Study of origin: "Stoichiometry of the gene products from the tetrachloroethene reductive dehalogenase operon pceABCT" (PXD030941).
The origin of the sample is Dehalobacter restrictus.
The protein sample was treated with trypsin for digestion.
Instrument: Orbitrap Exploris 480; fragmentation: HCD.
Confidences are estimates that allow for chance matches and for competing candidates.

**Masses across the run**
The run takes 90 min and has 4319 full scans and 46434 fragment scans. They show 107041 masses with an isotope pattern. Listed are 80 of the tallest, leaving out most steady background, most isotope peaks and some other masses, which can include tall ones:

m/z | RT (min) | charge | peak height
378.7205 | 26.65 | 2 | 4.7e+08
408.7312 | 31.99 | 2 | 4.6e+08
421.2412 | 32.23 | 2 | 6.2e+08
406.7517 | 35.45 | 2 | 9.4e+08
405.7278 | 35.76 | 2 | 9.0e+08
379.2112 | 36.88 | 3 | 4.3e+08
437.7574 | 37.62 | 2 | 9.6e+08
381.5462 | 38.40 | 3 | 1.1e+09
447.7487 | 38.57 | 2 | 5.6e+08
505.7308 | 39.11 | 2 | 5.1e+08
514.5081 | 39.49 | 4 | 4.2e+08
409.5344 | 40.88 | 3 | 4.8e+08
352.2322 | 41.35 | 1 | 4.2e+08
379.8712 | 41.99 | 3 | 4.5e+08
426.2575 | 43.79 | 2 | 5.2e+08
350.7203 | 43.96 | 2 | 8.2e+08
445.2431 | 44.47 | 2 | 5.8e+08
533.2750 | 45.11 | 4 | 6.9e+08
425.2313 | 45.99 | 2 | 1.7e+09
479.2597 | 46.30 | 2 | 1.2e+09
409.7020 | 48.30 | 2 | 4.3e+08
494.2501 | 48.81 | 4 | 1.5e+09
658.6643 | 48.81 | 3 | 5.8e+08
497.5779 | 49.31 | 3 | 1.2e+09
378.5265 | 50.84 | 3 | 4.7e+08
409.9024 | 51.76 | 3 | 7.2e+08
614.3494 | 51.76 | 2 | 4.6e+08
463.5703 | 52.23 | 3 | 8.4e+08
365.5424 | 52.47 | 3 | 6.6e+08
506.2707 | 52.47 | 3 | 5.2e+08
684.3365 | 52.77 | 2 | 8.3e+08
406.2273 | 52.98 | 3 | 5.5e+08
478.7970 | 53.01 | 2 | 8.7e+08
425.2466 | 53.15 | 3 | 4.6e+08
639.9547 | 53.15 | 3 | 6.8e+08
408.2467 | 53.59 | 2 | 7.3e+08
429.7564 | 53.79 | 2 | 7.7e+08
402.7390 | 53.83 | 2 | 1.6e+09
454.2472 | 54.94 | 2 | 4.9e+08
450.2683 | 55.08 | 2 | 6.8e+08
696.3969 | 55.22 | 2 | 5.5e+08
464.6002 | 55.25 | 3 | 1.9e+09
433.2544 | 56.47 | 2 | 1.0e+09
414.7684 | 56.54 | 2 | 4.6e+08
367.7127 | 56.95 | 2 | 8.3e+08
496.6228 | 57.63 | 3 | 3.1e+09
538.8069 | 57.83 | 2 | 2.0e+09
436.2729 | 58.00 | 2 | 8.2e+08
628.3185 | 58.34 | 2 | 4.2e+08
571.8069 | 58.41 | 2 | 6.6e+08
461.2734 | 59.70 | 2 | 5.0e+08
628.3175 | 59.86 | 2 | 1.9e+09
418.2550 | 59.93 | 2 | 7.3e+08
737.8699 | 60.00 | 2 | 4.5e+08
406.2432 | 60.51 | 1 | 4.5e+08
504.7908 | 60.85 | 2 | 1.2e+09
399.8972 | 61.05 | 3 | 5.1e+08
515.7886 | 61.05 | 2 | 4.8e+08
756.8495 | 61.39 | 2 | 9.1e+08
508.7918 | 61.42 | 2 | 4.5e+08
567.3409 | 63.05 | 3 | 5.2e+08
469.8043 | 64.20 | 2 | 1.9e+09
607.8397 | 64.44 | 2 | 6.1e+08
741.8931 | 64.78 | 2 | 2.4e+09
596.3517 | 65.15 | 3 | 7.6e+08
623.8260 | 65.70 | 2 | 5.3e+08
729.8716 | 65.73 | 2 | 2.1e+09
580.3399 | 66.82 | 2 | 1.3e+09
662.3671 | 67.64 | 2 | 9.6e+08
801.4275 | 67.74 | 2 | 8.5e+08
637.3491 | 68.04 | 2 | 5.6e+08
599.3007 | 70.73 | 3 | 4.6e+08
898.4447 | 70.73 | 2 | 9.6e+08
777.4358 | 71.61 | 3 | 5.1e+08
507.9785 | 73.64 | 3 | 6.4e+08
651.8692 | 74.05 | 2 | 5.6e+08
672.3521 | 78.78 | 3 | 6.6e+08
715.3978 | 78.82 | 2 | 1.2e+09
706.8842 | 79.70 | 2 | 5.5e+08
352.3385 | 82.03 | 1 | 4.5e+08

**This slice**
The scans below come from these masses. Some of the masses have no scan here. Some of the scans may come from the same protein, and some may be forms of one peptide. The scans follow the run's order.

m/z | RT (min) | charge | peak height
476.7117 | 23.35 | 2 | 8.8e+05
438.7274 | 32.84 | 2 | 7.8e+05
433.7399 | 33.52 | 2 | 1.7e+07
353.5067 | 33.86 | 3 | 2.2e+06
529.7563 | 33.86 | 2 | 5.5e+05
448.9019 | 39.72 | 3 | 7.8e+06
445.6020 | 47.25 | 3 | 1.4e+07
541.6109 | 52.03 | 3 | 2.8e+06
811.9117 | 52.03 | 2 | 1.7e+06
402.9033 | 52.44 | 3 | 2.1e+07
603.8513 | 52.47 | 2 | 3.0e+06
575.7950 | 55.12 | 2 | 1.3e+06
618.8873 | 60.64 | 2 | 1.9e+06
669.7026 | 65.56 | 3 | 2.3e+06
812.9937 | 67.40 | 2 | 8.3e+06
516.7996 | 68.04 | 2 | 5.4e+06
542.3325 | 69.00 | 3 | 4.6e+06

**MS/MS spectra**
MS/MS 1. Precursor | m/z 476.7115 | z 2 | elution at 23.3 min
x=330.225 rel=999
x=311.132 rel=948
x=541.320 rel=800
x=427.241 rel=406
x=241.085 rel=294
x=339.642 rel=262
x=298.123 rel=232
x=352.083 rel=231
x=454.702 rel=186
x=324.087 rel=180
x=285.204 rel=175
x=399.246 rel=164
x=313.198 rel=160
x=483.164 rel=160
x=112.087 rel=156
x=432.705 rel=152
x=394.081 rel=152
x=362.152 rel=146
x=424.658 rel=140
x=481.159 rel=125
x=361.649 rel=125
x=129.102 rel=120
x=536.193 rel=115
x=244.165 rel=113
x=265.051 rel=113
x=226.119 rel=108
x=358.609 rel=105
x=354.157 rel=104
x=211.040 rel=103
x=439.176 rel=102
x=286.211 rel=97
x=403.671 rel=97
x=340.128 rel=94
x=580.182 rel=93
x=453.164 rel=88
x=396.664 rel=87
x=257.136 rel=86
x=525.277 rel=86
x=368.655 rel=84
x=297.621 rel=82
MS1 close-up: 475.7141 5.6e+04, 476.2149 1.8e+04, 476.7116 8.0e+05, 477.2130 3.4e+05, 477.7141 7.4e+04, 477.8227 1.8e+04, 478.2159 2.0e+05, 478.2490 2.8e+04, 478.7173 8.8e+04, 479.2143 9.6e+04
Match: unknown

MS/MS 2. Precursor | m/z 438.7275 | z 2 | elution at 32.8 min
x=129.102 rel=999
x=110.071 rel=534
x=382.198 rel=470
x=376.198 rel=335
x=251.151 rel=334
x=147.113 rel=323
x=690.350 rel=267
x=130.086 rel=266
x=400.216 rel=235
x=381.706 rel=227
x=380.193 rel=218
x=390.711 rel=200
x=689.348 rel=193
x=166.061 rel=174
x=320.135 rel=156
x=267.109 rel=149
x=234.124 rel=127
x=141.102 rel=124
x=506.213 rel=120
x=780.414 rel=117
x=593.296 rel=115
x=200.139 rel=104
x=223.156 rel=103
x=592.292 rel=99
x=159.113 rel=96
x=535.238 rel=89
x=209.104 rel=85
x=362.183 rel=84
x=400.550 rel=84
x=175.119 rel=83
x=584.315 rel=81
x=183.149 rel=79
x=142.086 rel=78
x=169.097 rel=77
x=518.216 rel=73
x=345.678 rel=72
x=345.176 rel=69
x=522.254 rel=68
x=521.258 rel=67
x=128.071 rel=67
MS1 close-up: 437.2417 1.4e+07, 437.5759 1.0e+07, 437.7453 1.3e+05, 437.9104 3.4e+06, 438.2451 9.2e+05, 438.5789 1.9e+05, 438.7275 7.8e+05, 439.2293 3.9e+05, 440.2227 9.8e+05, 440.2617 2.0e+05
Match: unidentified

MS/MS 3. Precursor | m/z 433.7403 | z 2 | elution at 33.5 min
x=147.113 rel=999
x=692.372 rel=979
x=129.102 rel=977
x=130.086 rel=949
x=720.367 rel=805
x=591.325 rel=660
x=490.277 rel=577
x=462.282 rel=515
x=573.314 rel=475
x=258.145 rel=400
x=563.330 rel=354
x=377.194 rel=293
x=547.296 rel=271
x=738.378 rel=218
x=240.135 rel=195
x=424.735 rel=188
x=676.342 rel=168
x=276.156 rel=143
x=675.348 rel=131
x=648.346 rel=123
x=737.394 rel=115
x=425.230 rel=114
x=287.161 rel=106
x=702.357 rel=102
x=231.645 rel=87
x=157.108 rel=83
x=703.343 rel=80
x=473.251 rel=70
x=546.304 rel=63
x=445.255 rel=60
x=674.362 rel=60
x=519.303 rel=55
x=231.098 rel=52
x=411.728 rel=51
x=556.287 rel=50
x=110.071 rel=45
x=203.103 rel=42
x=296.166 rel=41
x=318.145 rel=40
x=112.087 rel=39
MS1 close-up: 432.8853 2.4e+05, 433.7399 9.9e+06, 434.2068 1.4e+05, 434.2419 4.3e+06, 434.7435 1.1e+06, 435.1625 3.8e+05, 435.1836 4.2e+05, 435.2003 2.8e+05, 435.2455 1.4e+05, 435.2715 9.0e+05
Match: RYGITEK [95%]
From: Adenosylcobinamide amidohydrolase (GQ588_01745, A0A857DF88)
Fragment annotation:
m/z 147.113: y1
m/z 692.372: a6
m/z 129.102: y1-H2O
m/z 130.086: y1-NH3
m/z 720.367: b6
m/z 591.325: b5
m/z 490.277: b4
m/z 462.282: a4
m/z 573.314: b5-H2O
m/z 258.145: y2-H2O
m/z 563.330: a5
m/z 377.194: b3
m/z 424.735: parent-H2O++
m/z 276.156: y2
m/z 425.230: parent-NH3++
m/z 287.161: b5-H2O++
m/z 702.357: b6-H2O
m/z 703.343: b6-NH3
m/z 473.251: b4-NH3
m/z 231.098: internal TE
m/z 203.103: internal TE-CO
m/z 296.166: b5++
m/z 112.087: R-NH3 immonium

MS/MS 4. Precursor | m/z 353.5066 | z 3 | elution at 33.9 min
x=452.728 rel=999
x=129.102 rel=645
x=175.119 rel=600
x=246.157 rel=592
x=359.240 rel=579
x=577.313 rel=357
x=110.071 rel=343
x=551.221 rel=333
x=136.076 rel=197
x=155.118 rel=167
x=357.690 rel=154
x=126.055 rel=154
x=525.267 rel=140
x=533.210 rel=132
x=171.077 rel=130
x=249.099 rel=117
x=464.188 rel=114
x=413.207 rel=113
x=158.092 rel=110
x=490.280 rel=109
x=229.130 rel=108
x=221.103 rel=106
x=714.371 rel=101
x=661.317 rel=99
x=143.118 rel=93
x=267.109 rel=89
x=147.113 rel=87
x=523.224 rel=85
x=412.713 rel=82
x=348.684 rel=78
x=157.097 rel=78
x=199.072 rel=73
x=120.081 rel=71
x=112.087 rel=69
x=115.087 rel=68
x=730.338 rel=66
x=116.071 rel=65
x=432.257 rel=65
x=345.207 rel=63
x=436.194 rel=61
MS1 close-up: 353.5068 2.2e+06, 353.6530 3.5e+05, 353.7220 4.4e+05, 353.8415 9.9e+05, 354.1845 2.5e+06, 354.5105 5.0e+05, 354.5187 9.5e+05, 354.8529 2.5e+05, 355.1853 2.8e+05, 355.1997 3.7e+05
Match: ESQHSMLAR [99%]
From: Adenosylcobinamide amidohydrolase (GQ588_01745, A0A857DF88)
Fragment annotation:
m/z 175.119: y1
m/z 246.157: y2
m/z 359.240: y3
m/z 577.313: y5
m/z 110.071: H immonium
m/z 551.221: b5-H2O
m/z 357.690: y6++
m/z 464.188: b4-H2O
m/z 413.207: y7-NH3++
m/z 158.092: y1-NH3
m/z 490.280: y4
m/z 229.130: y2-NH3
m/z 714.371: y6
m/z 412.713: y7-H2O++
m/z 348.684: y6-H2O++
m/z 199.072: b2-H2O
m/z 112.087: R-NH3 immonium

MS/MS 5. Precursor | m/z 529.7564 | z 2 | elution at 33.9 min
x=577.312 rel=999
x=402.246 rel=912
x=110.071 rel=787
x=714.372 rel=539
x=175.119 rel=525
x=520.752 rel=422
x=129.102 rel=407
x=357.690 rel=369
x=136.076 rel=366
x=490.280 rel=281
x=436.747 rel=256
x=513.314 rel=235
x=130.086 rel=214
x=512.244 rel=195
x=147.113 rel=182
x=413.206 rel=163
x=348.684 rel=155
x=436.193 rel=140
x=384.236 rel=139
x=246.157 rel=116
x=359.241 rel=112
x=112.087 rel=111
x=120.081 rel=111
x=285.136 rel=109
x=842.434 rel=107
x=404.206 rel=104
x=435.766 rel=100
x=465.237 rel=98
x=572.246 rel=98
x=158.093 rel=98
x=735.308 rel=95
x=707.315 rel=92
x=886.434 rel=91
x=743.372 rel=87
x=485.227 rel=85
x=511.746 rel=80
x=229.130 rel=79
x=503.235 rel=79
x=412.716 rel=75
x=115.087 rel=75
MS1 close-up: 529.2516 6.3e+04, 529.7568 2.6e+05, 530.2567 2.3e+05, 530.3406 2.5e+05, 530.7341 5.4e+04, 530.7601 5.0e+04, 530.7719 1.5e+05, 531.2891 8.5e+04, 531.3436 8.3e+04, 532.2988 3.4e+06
Same neutral mass as scan 4, at another charge and at about the same time. Recurring here: scan 4's y1, y2, y3, y4, y5, y6 and y6++.
Match: ESQHSMLAR [99%]
From: Adenosylcobinamide amidohydrolase (GQ588_01745, A0A857DF88)
Fragment annotation:
m/z 577.312: y5
m/z 110.071: H immonium
m/z 714.372: y6
m/z 175.119: y1
m/z 520.752: parent-H2O++
m/z 357.690: y6++
m/z 490.280: y4
m/z 413.206: y7-NH3++
m/z 348.684: y6-H2O++
m/z 246.157: y2
m/z 359.241: y3
m/z 112.087: R-NH3 immonium
m/z 842.434: y7
m/z 465.237: y8++
m/z 158.093: y1-NH3
m/z 229.130: y2-NH3
m/z 412.716: y7-H2O++

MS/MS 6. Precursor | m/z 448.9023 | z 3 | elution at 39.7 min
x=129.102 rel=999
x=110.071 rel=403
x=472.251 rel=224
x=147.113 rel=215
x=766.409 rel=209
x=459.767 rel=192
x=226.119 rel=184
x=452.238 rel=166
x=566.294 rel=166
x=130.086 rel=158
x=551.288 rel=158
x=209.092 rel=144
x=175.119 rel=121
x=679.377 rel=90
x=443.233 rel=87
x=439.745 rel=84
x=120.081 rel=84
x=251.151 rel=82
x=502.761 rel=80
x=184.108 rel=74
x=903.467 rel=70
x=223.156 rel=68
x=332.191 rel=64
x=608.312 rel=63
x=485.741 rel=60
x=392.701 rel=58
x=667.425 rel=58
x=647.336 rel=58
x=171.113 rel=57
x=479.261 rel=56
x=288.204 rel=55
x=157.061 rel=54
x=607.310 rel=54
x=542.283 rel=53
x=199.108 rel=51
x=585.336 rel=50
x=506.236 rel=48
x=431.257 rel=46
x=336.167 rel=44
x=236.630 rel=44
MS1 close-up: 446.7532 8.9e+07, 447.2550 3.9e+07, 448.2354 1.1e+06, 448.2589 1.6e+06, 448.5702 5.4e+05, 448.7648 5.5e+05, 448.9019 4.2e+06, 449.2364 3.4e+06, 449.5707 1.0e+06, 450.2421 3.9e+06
Match: DKPTHSLSFGQK [99%]
From: ABC transporter ATP-binding protein (GQ588_14630, A0A857DP91)
Fragment annotation:
m/z 129.102: y1-H2O
m/z 110.071: H immonium
m/z 147.113: y1
m/z 766.409: y7
m/z 226.119: b2-H2O
m/z 452.238: y8++
m/z 566.294: y5
m/z 130.086: y1-NH3
m/z 551.288: y10++
m/z 679.377: y6
m/z 120.081: F immonium
m/z 502.761: y9++
m/z 903.467: y8
m/z 332.191: y3
m/z 171.113: internal PT-CO
m/z 479.261: y4
m/z 542.283: y10-H2O++
m/z 199.108: internal PT
m/z 336.167: internal PTH

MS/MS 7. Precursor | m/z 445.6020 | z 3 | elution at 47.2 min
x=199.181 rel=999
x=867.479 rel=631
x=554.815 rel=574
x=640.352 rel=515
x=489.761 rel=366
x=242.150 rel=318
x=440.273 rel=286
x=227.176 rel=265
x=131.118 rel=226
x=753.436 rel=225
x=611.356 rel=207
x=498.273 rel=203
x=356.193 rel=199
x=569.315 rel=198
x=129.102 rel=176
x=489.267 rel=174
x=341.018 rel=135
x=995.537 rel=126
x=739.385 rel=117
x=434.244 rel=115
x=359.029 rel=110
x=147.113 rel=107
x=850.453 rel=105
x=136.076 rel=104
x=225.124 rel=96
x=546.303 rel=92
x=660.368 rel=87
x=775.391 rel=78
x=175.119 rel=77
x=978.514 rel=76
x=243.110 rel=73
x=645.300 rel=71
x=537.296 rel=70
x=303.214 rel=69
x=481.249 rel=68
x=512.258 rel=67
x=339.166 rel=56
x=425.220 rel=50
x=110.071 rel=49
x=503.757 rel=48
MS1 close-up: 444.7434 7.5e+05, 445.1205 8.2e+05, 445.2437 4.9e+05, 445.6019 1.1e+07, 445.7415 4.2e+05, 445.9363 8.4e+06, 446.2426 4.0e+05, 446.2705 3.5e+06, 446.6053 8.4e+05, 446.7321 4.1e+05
Match: IILQNLAEHRK [99%]
From: Adenosylcobinamide amidohydrolase (GQ588_01745, A0A857DF88)
Fragment annotation:
m/z 199.181: a2
m/z 867.479: y7
m/z 554.815: y9++
m/z 640.352: y5
m/z 489.761: y8-NH3++
m/z 242.150: internal LQ
m/z 440.273: y3
m/z 227.176: b2
m/z 753.436: y6
m/z 611.356: y10++
m/z 498.273: y8++
m/z 356.193: internal LQN
m/z 569.315: y4
m/z 129.102: y1-H2O
m/z 489.267: y8-H2O++
m/z 995.537: y8
m/z 434.244: y7++
m/z 147.113: y1
m/z 850.453: y7-NH3
m/z 546.303: y9-NH3++
m/z 978.514: y8-NH3
m/z 243.110: internal QN
m/z 303.214: y2
m/z 110.071: H immonium

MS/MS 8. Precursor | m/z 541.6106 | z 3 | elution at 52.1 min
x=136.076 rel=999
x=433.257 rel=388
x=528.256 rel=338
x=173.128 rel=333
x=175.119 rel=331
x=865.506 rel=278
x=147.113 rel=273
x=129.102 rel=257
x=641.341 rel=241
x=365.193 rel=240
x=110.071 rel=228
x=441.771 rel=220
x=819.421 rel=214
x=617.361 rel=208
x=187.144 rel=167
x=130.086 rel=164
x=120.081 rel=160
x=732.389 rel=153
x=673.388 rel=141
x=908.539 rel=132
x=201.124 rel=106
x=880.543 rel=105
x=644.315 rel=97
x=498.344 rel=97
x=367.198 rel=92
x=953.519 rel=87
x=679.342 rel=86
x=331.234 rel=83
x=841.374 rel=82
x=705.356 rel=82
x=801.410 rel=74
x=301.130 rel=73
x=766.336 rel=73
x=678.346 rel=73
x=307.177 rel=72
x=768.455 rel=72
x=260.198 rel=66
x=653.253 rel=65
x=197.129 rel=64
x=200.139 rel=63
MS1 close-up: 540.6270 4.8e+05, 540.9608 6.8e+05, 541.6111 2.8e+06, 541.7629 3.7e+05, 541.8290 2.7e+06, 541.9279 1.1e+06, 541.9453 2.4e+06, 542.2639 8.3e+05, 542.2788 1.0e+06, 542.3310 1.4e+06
Match: NLHYIYSDGTQALK [99%]
From: ABC transporter ATP-binding protein (GQ588_14630, A0A857DP91)
Fragment annotation:
m/z 136.076: Y immonium
m/z 528.256: b4
m/z 147.113: y1
m/z 129.102: y1-H2O
m/z 641.341: b5
m/z 365.193: b3
m/z 110.071: H immonium
m/z 819.421: y8
m/z 617.361: y6
m/z 130.086: y1-NH3
m/z 732.389: y7
m/z 331.234: y3
m/z 801.410: y8-H2O
m/z 301.130: internal HY
m/z 260.198: y2
m/z 200.139: a2

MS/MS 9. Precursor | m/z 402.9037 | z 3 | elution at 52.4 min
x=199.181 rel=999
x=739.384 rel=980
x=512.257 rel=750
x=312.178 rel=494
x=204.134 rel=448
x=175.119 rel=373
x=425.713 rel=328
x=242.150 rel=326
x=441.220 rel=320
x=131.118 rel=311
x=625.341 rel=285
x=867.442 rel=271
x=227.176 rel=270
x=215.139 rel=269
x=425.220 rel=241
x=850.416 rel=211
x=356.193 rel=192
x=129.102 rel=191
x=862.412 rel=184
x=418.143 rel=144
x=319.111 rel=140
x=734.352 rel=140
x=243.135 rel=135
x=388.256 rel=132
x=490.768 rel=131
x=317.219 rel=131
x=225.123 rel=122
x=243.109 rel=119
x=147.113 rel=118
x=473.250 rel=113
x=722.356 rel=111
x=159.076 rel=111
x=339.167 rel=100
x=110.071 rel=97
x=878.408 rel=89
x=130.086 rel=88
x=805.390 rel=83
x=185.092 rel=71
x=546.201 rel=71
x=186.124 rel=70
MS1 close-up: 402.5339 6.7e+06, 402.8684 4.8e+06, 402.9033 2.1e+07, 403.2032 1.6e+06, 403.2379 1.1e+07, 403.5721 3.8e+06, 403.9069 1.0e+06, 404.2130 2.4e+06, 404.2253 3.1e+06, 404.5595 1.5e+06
Compared with scan 7, this peptide measures about 128.09 Da lighter. Shared peaks include that scan's b2. Shifted by that mass: that scan's y2 to 175.119 (y1 here), y3 to 312.178 (y2 here), y4 to 441.220 (y3 here), y5 to 512.257 (y4 here), y6 to 625.341 (y5 here).
Match: IILQNLAEHR [99%]
From: Adenosylcobinamide amidohydrolase (GQ588_01745, A0A857DF88)
Fragment annotation:
m/z 199.181: a2
m/z 739.384: y6
m/z 512.257: y4
m/z 312.178: y2
m/z 175.119: y1
m/z 425.713: y7-NH3++
m/z 242.150: internal LQ
m/z 441.220: y3
m/z 625.341: y5
m/z 867.442: y7
m/z 227.176: b2
m/z 425.220: y7-H2O++
m/z 850.416: y7-NH3
m/z 356.193: internal LQN
m/z 490.768: y8++
m/z 243.109: internal QN
m/z 722.356: y6-NH3
m/z 110.071: H immonium

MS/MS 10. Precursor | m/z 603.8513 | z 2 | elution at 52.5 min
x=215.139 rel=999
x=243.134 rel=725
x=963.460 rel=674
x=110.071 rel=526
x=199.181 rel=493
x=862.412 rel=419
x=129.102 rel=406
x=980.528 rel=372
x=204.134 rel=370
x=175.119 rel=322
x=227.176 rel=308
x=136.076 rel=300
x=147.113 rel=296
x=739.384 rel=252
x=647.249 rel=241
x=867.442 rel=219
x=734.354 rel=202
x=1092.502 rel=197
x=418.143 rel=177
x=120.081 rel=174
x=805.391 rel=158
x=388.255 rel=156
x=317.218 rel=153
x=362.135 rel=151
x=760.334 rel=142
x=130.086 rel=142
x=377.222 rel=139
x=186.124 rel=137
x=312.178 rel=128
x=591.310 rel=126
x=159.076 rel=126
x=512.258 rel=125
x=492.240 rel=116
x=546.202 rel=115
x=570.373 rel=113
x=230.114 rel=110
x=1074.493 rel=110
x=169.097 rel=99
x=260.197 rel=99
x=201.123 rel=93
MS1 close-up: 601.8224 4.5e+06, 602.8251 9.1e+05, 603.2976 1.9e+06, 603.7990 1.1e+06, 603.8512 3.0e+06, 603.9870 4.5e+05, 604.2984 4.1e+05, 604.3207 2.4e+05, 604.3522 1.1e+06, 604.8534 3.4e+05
The same neutral mass as scan 9, in a different charge state and at about the same time. Recurring here: that scan's b2, y1, y2, y4, y6 and y7.
Match: IILQNLAEHR [99%]
From: Adenosylcobinamide amidohydrolase (GQ588_01745, A0A857DF88)
Fragment annotation:
m/z 110.071: H immonium
m/z 199.181: a2
m/z 980.528: y8
m/z 175.119: y1
m/z 227.176: b2
m/z 739.384: y6
m/z 867.442: y7
m/z 312.178: y2
m/z 512.258: y4

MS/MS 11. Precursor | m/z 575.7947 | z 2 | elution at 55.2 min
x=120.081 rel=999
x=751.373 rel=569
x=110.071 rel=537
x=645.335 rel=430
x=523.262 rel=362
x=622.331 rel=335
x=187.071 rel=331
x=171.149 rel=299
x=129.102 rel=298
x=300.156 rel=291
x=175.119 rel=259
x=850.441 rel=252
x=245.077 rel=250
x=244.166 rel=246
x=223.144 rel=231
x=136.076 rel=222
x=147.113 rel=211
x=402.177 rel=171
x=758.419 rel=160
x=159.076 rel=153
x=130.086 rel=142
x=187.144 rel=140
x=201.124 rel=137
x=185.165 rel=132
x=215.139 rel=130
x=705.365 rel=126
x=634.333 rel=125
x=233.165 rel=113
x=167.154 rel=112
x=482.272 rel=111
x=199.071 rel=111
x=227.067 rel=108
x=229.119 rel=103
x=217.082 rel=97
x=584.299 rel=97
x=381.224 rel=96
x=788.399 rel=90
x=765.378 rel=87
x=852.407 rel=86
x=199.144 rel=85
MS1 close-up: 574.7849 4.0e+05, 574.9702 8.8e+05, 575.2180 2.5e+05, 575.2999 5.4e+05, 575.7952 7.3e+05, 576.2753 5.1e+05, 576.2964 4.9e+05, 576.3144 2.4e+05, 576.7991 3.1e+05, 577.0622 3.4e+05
Match: GELVEVGGSFR as its M+1 isotope [90%]
From: L-seryl-tRNA(Sec) selenium transferase (selA, A0A857DIP5)
Fragment annotation:
m/z 120.081: F immonium
m/z 751.373: y7
m/z 523.262: y5
m/z 622.331: y6
m/z 187.071: b2
m/z 300.156: b3
m/z 175.119: y1
m/z 850.441: y8
m/z 159.076: a2
m/z 201.124: internal VE-CO
m/z 229.119: internal VE

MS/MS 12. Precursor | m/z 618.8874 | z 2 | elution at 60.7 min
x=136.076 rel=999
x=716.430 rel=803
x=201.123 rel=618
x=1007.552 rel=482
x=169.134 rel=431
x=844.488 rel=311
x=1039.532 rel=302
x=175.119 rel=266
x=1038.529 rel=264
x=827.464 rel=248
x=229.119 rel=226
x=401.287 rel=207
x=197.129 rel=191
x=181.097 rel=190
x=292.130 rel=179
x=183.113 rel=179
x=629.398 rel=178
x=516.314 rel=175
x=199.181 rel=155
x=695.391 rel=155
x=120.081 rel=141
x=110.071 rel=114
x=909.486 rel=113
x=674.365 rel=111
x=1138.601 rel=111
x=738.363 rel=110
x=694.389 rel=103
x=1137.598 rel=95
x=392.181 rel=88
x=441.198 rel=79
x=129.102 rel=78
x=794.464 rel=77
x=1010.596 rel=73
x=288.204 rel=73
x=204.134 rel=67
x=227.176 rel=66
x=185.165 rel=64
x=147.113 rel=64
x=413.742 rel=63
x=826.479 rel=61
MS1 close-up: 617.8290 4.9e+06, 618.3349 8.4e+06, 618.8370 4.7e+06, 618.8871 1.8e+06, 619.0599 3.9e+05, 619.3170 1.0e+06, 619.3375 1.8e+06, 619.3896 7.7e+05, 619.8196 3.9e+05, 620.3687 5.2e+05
Match: LLGGPQAGIIIGK [90%]
From: L-seryl-tRNA(Sec) selenium transferase (selA, A0A857DIP5)
Fragment annotation:
m/z 199.181: a2
m/z 694.389: b8
m/z 129.102: y1-H2O
m/z 1010.596: y11
m/z 204.134: y2
m/z 227.176: b2
m/z 147.113: y1

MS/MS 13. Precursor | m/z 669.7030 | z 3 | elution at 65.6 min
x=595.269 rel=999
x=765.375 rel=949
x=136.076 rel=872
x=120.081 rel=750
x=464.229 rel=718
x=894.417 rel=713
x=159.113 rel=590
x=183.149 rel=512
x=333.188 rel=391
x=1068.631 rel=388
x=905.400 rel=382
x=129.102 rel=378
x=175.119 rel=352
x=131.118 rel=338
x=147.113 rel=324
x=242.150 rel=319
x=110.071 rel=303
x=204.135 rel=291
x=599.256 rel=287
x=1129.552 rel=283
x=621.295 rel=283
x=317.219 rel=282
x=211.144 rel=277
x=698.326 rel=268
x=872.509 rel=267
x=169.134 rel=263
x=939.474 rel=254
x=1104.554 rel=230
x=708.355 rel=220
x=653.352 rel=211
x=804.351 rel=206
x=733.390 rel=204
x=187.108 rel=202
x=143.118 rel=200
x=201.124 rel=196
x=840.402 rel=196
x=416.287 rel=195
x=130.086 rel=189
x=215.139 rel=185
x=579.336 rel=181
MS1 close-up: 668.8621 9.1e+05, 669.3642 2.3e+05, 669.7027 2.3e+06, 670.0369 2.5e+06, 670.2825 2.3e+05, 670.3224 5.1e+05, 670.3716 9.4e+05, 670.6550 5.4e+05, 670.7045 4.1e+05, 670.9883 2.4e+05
Match: IQGFQHEVPVDELVVLGK [90%]
From: L-seryl-tRNA(Sec) selenium transferase (selA, A0A857DIP5)
Fragment annotation:
m/z 120.081: F immonium
m/z 159.113: y3++
m/z 1068.631: y10
m/z 129.102: y1-H2O
m/z 147.113: y1
m/z 242.150: b2
m/z 110.071: H immonium
m/z 204.135: y2
m/z 317.219: y3
m/z 872.509: y8
m/z 939.474: b8
m/z 653.352: internal PVDELV
m/z 187.108: y2-NH3
m/z 840.402: b7
m/z 416.287: y4
m/z 130.086: y1-NH3

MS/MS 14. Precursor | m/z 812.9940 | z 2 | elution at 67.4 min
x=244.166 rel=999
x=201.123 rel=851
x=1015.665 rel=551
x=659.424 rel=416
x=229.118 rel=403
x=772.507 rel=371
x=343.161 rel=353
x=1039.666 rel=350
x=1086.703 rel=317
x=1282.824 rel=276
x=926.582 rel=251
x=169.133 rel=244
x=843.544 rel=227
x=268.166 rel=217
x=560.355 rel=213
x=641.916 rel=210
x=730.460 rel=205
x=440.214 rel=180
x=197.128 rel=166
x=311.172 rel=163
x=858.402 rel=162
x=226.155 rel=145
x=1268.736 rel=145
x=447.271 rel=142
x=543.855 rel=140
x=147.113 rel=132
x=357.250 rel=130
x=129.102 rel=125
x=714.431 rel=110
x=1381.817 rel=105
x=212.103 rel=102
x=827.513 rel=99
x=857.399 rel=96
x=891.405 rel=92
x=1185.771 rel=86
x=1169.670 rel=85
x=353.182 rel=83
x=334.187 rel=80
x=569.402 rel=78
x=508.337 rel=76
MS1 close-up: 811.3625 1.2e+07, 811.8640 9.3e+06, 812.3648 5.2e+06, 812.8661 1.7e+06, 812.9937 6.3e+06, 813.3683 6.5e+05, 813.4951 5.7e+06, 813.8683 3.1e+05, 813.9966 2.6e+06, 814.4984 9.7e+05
Match: DINPVAPVHLLVIPK [65%]; alternatively DINPVAPVHILVIPK [30%]
Fragment annotation, assuming the first:
m/z 244.166: y2
m/z 201.123: a2
m/z 1015.665: y9
m/z 659.424: internal PVHLLV
m/z 229.118: b2
m/z 343.161: b3
m/z 1086.703: y10
m/z 1282.824: y12
m/z 169.133: internal PV-CO
m/z 268.166: internal PVA
m/z 560.355: internal PVHLL
m/z 641.916: y12++
m/z 440.214: b4
m/z 197.128: internal PV
m/z 311.172: internal NPV
m/z 226.155: y2-H2O
m/z 1268.736: b12
m/z 447.271: internal PVHL
m/z 543.855: y10++
m/z 147.113: y1
m/z 357.250: y3
m/z 129.102: y1-H2O
m/z 1381.817: b13
m/z 212.103: internal NP
m/z 1185.771: y11
m/z 1169.670: b11
m/z 334.187: internal PVH
m/z 569.402: y5
m/z 508.337: y9++

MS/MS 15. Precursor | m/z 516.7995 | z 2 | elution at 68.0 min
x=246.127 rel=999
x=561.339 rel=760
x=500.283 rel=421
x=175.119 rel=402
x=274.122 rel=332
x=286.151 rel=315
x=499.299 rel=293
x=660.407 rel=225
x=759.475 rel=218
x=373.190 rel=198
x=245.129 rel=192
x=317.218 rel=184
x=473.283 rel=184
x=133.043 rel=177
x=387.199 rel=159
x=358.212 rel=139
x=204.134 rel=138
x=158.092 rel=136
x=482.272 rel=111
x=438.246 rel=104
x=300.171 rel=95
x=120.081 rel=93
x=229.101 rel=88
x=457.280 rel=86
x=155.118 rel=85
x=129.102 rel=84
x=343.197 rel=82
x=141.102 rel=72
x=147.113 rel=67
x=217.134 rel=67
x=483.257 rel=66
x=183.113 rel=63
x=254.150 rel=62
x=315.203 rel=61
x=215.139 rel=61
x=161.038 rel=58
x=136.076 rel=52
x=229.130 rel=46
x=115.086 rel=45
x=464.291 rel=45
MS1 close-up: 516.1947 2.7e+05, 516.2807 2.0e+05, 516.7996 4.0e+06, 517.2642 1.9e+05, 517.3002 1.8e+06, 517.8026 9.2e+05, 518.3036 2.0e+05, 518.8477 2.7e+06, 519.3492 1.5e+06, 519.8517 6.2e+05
Match: C(cam)LVVPFLGK [99%]
From: Adenosylcobinamide amidohydrolase (GQ588_01745, A0A857DF88)
Fragment annotation:
m/z 246.127: a2
m/z 561.339: y5
m/z 274.122: b2
m/z 660.407: y6
m/z 759.475: y7
m/z 373.190: b3
m/z 245.129: internal PF
m/z 317.218: y3
m/z 133.043: a1
m/z 358.212: internal PFL
m/z 204.134: y2
m/z 120.081: F immonium
m/z 457.280: internal VPFL
m/z 129.102: y1-H2O
m/z 147.113: y1
m/z 217.134: internal PF-CO
m/z 464.291: y4

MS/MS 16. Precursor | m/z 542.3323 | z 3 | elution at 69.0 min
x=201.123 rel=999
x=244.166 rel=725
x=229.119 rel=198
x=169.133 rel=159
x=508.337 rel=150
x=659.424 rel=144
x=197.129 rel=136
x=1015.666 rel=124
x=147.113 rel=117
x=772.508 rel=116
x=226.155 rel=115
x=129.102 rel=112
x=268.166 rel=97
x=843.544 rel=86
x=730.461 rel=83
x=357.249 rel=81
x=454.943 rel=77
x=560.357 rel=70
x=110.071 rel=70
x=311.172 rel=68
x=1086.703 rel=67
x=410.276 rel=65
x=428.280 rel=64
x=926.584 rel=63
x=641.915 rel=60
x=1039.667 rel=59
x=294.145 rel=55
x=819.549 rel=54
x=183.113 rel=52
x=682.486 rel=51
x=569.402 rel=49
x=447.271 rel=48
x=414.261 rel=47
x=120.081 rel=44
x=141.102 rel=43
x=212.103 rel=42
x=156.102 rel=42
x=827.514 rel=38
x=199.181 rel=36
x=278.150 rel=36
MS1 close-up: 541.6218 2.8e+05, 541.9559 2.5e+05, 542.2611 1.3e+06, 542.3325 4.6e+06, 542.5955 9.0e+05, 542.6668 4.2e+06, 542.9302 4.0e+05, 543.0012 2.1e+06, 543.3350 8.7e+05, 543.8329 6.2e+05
Match: DINPVAPVHLLVIPK [65%]; alternatively DINPVAPVHILVIPK [30%]
Fragment annotation, assuming the first:
m/z 201.123: a2
m/z 244.166: y2
m/z 229.119: b2
m/z 169.133: internal PV-CO
m/z 508.337: y9++
m/z 659.424: internal PVHLLV
m/z 197.129: internal PV
m/z 1015.666: y9
m/z 147.113: y1
m/z 226.155: y2-H2O
m/z 129.102: y1-H2O
m/z 268.166: internal PVA
m/z 357.249: y3
m/z 560.357: internal PVHLL
m/z 110.071: H immonium
m/z 311.172: internal NPV
m/z 1086.703: y10
m/z 410.276: y7++
m/z 428.280: y12+++
m/z 641.915: y12++
m/z 819.549: y7
m/z 682.486: y6
m/z 569.402: y5
m/z 447.271: internal PVHL
m/z 212.103: internal NP

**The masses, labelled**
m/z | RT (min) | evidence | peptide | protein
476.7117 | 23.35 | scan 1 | not assigned | -
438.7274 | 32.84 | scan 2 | not assigned | -
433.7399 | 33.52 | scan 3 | RYGITEK | Adenosylcobinamide amidohydrolase (A0A857DF88)
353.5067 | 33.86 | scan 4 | ESQHSMLAR | Adenosylcobinamide amidohydrolase (A0A857DF88)
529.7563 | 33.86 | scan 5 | ESQHSMLAR | Adenosylcobinamide amidohydrolase (A0A857DF88)
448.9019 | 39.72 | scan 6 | DKPTHSLSFGQK | ABC transporter ATP-binding protein (A0A857DP91)
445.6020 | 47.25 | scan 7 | IILQNLAEHRK | Adenosylcobinamide amidohydrolase (A0A857DF88)
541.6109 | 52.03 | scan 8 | NLHYIYSDGTQALK | ABC transporter ATP-binding protein (A0A857DP91)
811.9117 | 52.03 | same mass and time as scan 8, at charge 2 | NLHYIYSDGTQALK | ABC transporter ATP-binding protein (A0A857DP91)
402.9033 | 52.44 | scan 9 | IILQNLAEHR | Adenosylcobinamide amidohydrolase (A0A857DF88)
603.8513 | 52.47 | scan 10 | IILQNLAEHR | Adenosylcobinamide amidohydrolase (A0A857DF88)
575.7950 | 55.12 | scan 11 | GELVEVGGSFR as its M+1 isotope | selA
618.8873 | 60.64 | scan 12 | LLGGPQAGIIIGK | selA
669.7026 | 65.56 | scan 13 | IQGFQHEVPVDELVVLGK | selA
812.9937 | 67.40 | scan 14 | DINPVAPVHLLVIPK (I or L uncertain) | -
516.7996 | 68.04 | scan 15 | C(cam)LVVPFLGK | Adenosylcobinamide amidohydrolase (A0A857DF88)
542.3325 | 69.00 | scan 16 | DINPVAPVHLLVIPK (I or L uncertain) | -

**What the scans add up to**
- Scans 3, 4, 5, 7, 9, 10 and 15: 5 peptides of Adenosylcobinamide amidohydrolase (GQ588_01745, A0A857DF88). These scans cover residues 18-26, 243-251, 254-260 and 321-331 of its 373 residues.
- Scans 6 and 8: 2 peptides of ABC transporter ATP-binding protein (GQ588_14630, A0A857DP91). These scans cover residues 20-33 and 146-157 of its 292 residues.
- Scans 11, 12 and 13: 3 peptides of L-seryl-tRNA(Sec) selenium transferase (selA, A0A857DIP5). These scans cover residues 195-205, 252-269 and 316-328 of its 481 residues.